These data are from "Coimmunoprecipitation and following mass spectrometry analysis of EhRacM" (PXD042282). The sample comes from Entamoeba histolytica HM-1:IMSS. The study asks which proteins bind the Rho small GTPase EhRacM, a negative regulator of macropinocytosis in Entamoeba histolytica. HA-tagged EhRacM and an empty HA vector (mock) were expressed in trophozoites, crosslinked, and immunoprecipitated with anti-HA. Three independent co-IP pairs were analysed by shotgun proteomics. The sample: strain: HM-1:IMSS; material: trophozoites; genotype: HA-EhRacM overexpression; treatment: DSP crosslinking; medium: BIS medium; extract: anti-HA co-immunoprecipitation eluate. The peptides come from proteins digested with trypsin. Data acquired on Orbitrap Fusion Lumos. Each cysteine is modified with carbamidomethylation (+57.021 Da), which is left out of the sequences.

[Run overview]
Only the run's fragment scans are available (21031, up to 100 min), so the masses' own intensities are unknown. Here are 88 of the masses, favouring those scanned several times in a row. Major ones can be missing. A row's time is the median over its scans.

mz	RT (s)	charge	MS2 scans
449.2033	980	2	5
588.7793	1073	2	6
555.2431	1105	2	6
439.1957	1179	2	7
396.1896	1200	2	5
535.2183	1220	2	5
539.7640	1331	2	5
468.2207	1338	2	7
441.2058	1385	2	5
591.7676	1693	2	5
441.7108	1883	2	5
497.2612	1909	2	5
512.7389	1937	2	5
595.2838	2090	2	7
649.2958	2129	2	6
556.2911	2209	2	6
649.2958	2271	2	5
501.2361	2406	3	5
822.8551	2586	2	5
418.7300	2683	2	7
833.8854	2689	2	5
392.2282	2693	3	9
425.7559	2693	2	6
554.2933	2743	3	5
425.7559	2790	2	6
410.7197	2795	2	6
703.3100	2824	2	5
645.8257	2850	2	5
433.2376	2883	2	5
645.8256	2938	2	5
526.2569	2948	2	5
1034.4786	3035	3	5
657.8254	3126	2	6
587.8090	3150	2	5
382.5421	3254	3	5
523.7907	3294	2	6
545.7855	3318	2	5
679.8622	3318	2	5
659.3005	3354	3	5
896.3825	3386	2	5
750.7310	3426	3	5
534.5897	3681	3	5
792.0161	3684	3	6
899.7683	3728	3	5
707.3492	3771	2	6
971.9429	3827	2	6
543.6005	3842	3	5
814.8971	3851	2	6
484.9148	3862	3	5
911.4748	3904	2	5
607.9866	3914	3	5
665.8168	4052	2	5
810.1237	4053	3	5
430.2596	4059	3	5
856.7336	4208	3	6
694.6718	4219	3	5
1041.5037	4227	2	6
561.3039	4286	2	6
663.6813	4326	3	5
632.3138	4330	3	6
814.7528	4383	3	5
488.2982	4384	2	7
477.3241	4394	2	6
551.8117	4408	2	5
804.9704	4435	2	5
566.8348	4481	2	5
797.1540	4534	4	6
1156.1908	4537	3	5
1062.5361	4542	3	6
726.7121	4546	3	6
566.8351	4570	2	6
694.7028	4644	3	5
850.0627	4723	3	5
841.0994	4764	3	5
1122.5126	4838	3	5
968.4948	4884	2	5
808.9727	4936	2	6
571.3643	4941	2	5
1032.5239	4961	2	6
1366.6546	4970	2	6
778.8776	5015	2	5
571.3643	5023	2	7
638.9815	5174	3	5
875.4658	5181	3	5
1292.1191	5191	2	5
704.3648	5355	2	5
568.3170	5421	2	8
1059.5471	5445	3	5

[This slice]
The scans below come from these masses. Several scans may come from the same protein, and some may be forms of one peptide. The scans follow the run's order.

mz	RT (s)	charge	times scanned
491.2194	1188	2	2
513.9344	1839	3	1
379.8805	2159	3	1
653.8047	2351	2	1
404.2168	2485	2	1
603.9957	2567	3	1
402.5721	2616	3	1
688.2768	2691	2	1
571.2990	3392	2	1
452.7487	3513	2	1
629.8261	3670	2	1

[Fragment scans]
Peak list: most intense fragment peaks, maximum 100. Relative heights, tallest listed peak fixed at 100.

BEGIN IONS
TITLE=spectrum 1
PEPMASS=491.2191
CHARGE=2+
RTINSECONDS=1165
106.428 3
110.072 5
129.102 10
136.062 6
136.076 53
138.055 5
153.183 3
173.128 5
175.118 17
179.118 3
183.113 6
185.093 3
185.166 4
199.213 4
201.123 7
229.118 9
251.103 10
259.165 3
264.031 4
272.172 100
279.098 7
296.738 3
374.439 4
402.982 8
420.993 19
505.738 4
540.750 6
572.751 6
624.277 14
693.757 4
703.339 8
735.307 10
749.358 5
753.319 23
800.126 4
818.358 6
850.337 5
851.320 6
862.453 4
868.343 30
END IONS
Proposed sequence: YDNTTDPR - 0.95
From: Uncharacterized protein (EHI_178970, C4LUW0)
Ion assignments: 136.076 immonium Y, 175.118 y1, 251.103 a2, 272.172 y2, 279.098 b2, 703.339 y6, 818.358 y7

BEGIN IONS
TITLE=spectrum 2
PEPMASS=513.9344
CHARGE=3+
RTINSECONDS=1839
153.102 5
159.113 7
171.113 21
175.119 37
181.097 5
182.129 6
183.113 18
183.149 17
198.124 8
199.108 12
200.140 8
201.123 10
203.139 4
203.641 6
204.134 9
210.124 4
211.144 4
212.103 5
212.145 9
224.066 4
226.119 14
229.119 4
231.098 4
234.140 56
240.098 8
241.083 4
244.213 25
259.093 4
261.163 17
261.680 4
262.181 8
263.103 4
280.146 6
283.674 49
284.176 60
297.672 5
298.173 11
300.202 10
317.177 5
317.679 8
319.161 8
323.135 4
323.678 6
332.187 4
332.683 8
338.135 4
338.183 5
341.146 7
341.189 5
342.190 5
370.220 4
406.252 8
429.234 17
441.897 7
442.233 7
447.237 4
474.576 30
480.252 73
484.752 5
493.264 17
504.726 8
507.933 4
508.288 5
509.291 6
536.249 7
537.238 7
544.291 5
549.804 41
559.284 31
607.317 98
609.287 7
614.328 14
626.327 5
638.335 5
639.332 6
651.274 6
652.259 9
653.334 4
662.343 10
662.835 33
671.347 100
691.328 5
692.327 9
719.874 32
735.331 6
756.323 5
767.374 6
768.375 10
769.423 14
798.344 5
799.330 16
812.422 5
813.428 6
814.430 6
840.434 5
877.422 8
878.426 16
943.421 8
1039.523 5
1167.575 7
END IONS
Proposed sequence: TPQDLQSRPQVDR - 0.99
From: Uncharacterized protein (EHI_178970, C4LUW0)
Ion assignments: 171.113 a2, 175.119 y1, 181.097 b2-H2O, 199.108 b2, 341.146 internal PQD, 429.234 y7++, 480.252 y12+++, 484.752 y8-NH3++, 493.264 y8++, 507.933 precursor-H2O+++, 549.804 y9++, 607.317 y10++, 614.328 y5, 662.343 y11-H2O++, 662.835 y11-NH3++, 671.347 y11++, 719.874 y12++, 840.434 y7-NH3

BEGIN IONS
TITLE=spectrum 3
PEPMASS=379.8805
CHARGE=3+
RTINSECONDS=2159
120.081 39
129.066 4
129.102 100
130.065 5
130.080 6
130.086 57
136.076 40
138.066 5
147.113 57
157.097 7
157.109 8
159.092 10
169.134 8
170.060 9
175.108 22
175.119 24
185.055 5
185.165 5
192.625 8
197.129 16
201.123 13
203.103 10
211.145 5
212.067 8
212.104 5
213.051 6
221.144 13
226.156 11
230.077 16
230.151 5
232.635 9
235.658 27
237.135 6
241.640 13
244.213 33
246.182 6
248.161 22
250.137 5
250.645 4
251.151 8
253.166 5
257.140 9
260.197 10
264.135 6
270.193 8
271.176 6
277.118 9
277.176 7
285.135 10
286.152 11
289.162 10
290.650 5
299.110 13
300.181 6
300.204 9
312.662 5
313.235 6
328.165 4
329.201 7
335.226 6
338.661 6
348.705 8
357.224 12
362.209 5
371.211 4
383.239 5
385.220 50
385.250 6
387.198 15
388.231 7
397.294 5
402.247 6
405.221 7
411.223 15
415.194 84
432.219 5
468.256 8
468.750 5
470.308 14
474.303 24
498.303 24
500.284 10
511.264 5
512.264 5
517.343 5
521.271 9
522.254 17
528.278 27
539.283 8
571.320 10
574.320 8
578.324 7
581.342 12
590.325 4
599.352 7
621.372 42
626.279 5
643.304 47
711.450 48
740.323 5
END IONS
Proposed sequence: IRDITQYTK - 0.99
From: Uncharacterized protein (EHI_178970, C4LUW0)
Ion assignments: 129.102 y1-H2O, 130.086 y1-NH3, 136.076 immonium Y, 147.113 y1, 230.151 y2-H2O, 248.161 y2, 253.166 b2-NH3, 270.193 b2, 300.181 b5++, 357.224 a3, 385.220 b3, 411.223 y3, 470.308 a4, 498.303 b4, 521.271 y4-H2O, 522.254 y4-NH3, 539.283 y4, 581.342 b5-H2O, 599.352 b5

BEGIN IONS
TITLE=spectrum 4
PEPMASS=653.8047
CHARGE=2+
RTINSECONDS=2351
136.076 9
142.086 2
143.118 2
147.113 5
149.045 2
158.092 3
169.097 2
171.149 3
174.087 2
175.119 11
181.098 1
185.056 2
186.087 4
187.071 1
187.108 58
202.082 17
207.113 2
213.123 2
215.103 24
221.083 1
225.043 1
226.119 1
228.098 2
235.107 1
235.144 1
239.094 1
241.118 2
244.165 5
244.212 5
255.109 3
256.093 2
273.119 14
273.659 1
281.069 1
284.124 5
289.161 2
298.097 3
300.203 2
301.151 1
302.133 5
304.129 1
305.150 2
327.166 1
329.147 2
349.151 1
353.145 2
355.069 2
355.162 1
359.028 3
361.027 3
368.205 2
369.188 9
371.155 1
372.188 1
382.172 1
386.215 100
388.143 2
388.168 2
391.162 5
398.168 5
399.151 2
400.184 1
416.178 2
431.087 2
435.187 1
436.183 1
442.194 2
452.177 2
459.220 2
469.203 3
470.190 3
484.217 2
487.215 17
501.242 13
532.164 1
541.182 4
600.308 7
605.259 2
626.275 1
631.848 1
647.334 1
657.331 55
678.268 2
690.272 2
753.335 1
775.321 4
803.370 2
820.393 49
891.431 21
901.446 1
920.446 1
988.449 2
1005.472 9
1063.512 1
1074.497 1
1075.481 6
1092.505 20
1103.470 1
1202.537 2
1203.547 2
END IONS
Proposed sequence: DVSNAYGVDPNR - 0.99
From: Uncharacterized protein (EHI_178970, C4LUW0)
Ion assignments: 136.076 immonium Y, 158.092 y1-NH3, 174.087 internal SN-CO, 175.119 y1, 186.087 internal NA, 187.108 a2, 202.082 internal SN, 207.113 internal AY-CO, 215.103 b2, 235.107 internal AY, 255.109 internal SNA-H2O, 273.119 internal SNA, 284.124 b3-H2O, 289.161 y2, 301.151 internal VSN, 302.133 b3, 349.151 internal NAY, 368.205 y3-H2O, 369.188 y3-NH3, 372.188 internal VSNA, 386.215 y3, 398.168 b4-H2O, 399.151 b4-NH3, 416.178 b4, 435.187 internal YGVD, 436.183 internal SNAY, 459.220 a5, 469.203 b5-H2O, 470.190 b5-NH3, 484.217 y4-NH3, 487.215 b5, 501.242 y4, 600.308 y5, 657.331 y6, 690.272 b7-NH3, 803.370 y7-NH3, 820.393 y7, 891.431 y8, 988.449 y9-NH3, 1005.472 y9, 1074.497 y10-H2O, 1075.481 y10-NH3, 1092.505 y10

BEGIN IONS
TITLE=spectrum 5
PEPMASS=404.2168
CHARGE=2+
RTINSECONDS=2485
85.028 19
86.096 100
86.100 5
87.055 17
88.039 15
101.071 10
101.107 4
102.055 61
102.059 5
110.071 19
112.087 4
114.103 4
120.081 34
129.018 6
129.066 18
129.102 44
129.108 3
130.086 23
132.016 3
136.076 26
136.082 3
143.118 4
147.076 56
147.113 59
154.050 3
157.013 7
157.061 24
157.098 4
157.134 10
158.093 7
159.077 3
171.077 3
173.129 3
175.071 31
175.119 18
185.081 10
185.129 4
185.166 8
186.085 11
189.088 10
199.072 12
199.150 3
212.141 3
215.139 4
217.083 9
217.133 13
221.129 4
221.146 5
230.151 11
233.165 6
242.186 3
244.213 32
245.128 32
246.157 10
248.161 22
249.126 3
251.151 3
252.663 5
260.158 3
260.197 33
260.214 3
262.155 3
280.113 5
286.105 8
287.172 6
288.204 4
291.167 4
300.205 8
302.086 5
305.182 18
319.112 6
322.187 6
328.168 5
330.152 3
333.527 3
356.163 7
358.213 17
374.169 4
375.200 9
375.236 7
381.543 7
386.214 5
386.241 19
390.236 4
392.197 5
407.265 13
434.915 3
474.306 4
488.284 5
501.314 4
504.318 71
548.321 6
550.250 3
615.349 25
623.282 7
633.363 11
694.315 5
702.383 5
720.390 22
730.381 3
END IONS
Proposed sequence: SSEPFLK - 0.99
From: Uncharacterized protein (EHI_178970, C4LUW0)
Ion assignments: 86.096 immonium L/I, 101.107 immonium K, 102.055 immonium E, 120.081 immonium F, 129.102 y1-H2O, 130.086 y1-NH3, 147.076 a2, 147.113 y1, 157.061 b2-H2O, 175.071 b2, 189.088 internal SE-CO, 199.072 internal SE-H2O, 217.083 internal SE, 217.133 internal PF-CO, 242.186 y2-H2O, 245.128 internal PF, 252.663 y4++, 260.197 y2, 286.105 b3-H2O, 356.163 internal EPF-H2O, 358.213 internal PFL, 374.169 internal EPF, 390.236 y3-NH3, 407.265 y3, 504.318 y4, 615.349 y5-H2O, 633.363 y5, 702.383 y6-H2O, 720.390 y6

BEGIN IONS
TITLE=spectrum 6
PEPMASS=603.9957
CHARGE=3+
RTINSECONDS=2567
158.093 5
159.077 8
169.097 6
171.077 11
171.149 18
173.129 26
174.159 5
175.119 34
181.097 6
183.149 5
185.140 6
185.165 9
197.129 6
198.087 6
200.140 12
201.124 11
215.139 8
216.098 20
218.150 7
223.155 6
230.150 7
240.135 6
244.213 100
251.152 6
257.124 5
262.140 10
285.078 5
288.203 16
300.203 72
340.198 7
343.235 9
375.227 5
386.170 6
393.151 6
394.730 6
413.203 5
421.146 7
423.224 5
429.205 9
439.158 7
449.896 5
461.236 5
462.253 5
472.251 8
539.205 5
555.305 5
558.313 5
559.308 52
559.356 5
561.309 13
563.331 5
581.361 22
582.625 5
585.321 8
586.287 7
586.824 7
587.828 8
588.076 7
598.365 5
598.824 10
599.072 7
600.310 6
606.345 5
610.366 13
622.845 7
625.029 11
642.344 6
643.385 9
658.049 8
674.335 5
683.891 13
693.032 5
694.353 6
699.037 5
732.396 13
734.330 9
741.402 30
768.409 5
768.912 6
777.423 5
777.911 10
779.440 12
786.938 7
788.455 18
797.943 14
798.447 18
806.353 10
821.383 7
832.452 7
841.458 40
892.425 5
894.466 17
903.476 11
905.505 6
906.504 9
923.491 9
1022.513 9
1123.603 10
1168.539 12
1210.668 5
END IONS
Proposed sequence: GASIDRPPIDTKPSLDK - 0.99
From: Uncharacterized protein (EHI_178970, C4LUW0)
Ion assignments: 198.087 b3-H2O, 216.098 b3, 262.140 y2, 375.227 y3, 394.730 y7++, 413.203 internal PSLD, 423.224 internal PPID, 462.253 y4, 472.251 internal SIDR, 559.308 y5, 561.309 y15+++, 600.310 b6, 683.891 y12++, 732.396 y13-H2O++, 741.402 y13++, 788.455 y7, 797.943 y14++, 798.447 y14++ 13C, 841.458 y15++, 903.476 y8, 1022.513 b10, 1210.668 y11

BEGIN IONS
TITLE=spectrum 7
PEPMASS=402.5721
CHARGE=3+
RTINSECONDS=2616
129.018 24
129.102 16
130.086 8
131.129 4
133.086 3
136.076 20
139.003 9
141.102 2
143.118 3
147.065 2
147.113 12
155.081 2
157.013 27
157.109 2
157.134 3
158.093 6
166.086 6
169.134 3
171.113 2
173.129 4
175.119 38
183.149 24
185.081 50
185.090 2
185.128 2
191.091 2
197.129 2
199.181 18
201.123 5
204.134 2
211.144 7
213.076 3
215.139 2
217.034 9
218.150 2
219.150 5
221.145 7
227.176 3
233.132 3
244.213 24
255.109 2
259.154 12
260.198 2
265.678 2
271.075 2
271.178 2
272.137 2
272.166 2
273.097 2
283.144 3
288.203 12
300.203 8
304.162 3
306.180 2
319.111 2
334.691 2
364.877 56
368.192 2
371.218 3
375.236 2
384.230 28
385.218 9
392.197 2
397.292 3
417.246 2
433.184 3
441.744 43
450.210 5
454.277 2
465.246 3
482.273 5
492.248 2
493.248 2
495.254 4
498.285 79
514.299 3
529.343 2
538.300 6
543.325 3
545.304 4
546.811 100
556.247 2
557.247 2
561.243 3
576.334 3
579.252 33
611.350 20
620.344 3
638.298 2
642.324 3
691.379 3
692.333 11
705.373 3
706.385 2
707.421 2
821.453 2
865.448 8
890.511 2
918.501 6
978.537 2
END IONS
Proposed sequence: IPIDRPPIER - 0.99
From: Uncharacterized protein (EHI_178970, C4LUW0)
Ion assignments: 157.109 y1-H2O, 158.093 y1-NH3, 175.119 y1, 183.149 a2, 211.144 b2, 272.137 internal DR, 304.162 y2, 306.180 y5++, 364.877 y9+++, 384.230 y6++, 385.218 internal IDR, 417.246 y3, 441.744 y7++, 482.273 internal PIDR, 498.285 y8++, 514.299 y4, 538.300 y9-NH3++, 546.811 y9++, 611.350 y5, 865.448 y7-NH3, 978.537 y8-NH3

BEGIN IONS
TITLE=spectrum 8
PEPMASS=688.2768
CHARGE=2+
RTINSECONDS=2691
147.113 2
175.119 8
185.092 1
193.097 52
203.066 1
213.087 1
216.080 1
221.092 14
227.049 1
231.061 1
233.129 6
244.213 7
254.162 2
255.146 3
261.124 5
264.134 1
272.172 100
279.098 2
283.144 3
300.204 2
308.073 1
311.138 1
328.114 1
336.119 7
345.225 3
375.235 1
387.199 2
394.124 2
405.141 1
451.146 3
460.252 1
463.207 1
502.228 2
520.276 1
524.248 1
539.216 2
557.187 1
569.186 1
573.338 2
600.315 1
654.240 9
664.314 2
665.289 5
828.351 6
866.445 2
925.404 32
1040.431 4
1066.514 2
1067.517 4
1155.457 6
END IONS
Proposed sequence: GYDDPYYDDPR - 0.99
From: Uncharacterized protein (EHI_178970, C4LUW0)
Ion assignments: 175.119 y1, 185.092 internal DP-CO, 193.097 a2, 203.066 internal DD-CO, 213.087 internal DP, 221.092 b2, 231.061 internal DD, 233.129 internal PY-CO, 254.162 y2-H2O, 255.146 y2-NH3, 261.124 internal PY, 272.172 y2, 279.098 internal YD, 328.114 internal DDP, 336.119 b3, 387.199 y3, 394.124 internal YDD, 451.146 b4, 463.207 y7++, 502.228 y4, 539.216 internal DPYY, 557.187 internal YYDD, 654.240 internal PYYDD, 665.289 y5, 828.351 y6, 925.404 y7, 1040.431 y8, 1155.457 y9

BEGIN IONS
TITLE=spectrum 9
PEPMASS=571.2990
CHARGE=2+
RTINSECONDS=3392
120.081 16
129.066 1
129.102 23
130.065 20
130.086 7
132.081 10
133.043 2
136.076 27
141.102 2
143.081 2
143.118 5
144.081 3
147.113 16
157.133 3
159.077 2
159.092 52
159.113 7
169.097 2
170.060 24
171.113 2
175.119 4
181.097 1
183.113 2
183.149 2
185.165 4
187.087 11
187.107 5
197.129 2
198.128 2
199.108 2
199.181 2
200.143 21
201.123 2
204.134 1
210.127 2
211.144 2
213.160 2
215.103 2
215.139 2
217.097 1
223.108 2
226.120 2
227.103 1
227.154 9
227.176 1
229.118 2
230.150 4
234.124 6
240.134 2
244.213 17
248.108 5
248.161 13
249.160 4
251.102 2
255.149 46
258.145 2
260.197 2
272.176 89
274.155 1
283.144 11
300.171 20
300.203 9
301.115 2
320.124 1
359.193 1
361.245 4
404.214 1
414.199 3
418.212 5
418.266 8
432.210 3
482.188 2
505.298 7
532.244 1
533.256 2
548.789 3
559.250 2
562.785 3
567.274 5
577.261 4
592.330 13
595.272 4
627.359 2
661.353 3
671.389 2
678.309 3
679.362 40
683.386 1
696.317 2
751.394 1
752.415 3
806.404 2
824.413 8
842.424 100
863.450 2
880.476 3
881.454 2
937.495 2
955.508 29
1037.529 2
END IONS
Proposed sequence: WLYSSSGLTK - 0.99
From: Uncharacterized protein (EHI_178970, C4LUW0)
Ion assignments: 129.102 y1-H2O, 130.086 y1-NH3, 136.076 immonium Y, 143.118 internal GL-CO, 147.113 y1, 159.092 immonium W, 171.113 internal GL, 197.129 internal LT-H2O, 215.139 internal LT, 223.108 internal YS-CO, 230.150 y2-H2O, 240.134 internal SGL-H2O, 248.161 y2, 251.102 internal YS, 258.145 internal SGL, 272.176 a2, 300.171 b2, 359.193 internal SGLT, 361.245 y3, 418.266 y4, 505.298 y5, 562.785 precursor-NH3++, 592.330 y6, 661.353 y7-H2O, 679.362 y7, 824.413 y8-H2O, 842.424 y8, 937.495 y9-H2O, 955.508 y9

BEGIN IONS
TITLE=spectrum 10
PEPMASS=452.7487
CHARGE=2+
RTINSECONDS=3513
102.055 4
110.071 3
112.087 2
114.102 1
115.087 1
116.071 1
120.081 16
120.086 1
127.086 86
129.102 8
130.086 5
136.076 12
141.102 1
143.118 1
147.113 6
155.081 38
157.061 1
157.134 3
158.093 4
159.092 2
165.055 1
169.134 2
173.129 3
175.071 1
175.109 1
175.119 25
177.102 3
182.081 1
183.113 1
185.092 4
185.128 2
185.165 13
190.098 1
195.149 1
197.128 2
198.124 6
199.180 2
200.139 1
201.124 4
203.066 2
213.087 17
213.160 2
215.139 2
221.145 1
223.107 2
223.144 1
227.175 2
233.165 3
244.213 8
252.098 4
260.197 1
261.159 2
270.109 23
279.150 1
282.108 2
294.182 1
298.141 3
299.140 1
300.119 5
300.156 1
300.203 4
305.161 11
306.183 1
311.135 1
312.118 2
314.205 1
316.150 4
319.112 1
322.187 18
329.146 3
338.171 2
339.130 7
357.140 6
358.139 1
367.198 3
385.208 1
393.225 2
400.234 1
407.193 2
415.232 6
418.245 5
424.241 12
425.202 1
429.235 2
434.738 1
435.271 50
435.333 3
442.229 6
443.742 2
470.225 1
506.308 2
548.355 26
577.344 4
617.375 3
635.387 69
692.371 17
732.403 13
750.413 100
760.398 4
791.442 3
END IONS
Proposed sequence: GPDSILFR - 0.99
From: Uncharacterized protein (EHI_178970, C4LUW0)
Ion assignments: 112.087 immonium R-NH3, 120.081 immonium F, 127.086 a2, 155.081 b2, 158.093 y1-NH3, 173.129 internal SI-CO, 175.071 internal DS-CO, 175.119 y1, 183.113 internal SI-H2O, 185.092 internal PD-CO, 199.180 internal IL-CO, 201.124 internal SI, 203.066 internal DS, 213.087 internal PD, 227.175 internal IL, 233.165 internal LF-CO, 252.098 b3-H2O, 261.159 internal LF, 270.109 b3, 282.108 internal PDS-H2O, 298.141 internal DSI-H2O, 300.119 internal PDS, 305.161 y2-NH3, 314.205 internal SIL, 316.150 internal DSI, 322.187 y2, 329.146 a4, 339.130 b4-H2O, 357.140 b4, 367.198 y6-NH3++, 415.232 y7-H2O++, 418.245 y3-NH3, 424.241 y7++, 429.235 internal DSIL, 435.271 y3, 442.229 a5, 443.742 precursor-H2O++, 470.225 b5, 548.355 y4, 617.375 y5-H2O, 635.387 y5, 732.403 y6-H2O, 750.413 y6

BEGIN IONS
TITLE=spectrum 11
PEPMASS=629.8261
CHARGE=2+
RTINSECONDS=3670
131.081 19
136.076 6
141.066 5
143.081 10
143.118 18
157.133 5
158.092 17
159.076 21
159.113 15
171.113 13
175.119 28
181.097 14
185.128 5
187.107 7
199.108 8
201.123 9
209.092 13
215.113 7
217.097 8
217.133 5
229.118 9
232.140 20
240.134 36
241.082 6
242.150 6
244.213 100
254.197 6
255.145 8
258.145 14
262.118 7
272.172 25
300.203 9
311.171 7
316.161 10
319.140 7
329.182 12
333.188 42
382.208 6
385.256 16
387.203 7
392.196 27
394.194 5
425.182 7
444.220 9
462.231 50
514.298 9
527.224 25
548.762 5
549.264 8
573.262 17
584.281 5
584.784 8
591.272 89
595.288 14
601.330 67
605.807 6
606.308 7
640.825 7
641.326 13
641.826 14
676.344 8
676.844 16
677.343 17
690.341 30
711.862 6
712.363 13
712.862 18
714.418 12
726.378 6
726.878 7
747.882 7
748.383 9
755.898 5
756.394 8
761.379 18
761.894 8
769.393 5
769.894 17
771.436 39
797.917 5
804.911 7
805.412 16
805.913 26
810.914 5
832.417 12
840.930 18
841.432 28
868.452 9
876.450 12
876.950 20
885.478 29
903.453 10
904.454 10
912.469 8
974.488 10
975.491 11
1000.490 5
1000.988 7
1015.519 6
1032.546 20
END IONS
Proposed sequence: EPFNGISELPR - 0.99
From: Uncharacterized protein (EHI_178970, C4LUW0)
Ion assignments: 158.092 y1-NH3, 175.119 y1, 199.108 a2, 209.092 b2-H2O, 240.134 internal GIS-H2O, 255.145 y2-NH3, 258.145 internal GIS, 272.172 y2, 319.140 internal FNG, 385.256 y3, 514.298 y4, 527.224 b5-H2O, 601.330 y5, 714.418 y6, 771.436 y7, 868.452 y8-NH3, 885.478 y8, 1015.519 y9-NH3, 1032.546 y9

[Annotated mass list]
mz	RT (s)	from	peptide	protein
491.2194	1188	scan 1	YDNTTDPR	Uncharacterized protein (C4LUW0)
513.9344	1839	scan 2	TPQDLQSRPQVDR	Uncharacterized protein (C4LUW0)
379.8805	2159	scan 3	IRDITQYTK	Uncharacterized protein (C4LUW0)
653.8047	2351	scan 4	DVSNAYGVDPNR	Uncharacterized protein (C4LUW0)
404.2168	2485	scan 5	SSEPFLK	Uncharacterized protein (C4LUW0)
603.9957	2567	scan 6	GASIDRPPIDTKPSLDK	Uncharacterized protein (C4LUW0)
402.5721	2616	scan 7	IPIDRPPIER	Uncharacterized protein (C4LUW0)
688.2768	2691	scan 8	GYDDPYYDDPR	Uncharacterized protein (C4LUW0)
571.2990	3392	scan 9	WLYSSSGLTK	Uncharacterized protein (C4LUW0)
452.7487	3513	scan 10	GPDSILFR	Uncharacterized protein (C4LUW0)
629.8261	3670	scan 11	EPFNGISELPR	Uncharacterized protein (C4LUW0)

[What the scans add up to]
- Scans 1, 2, 3, 4, 5, 6, 7, 8, 9, 10 and 11: 11 peptides of Uncharacterized protein (EHI_178970, C4LUW0). These scans cover residues 30-50, 61-85, 110-120, 161-171, 222-229, 270-286, 291-303 and 432-441 of its 480 residues.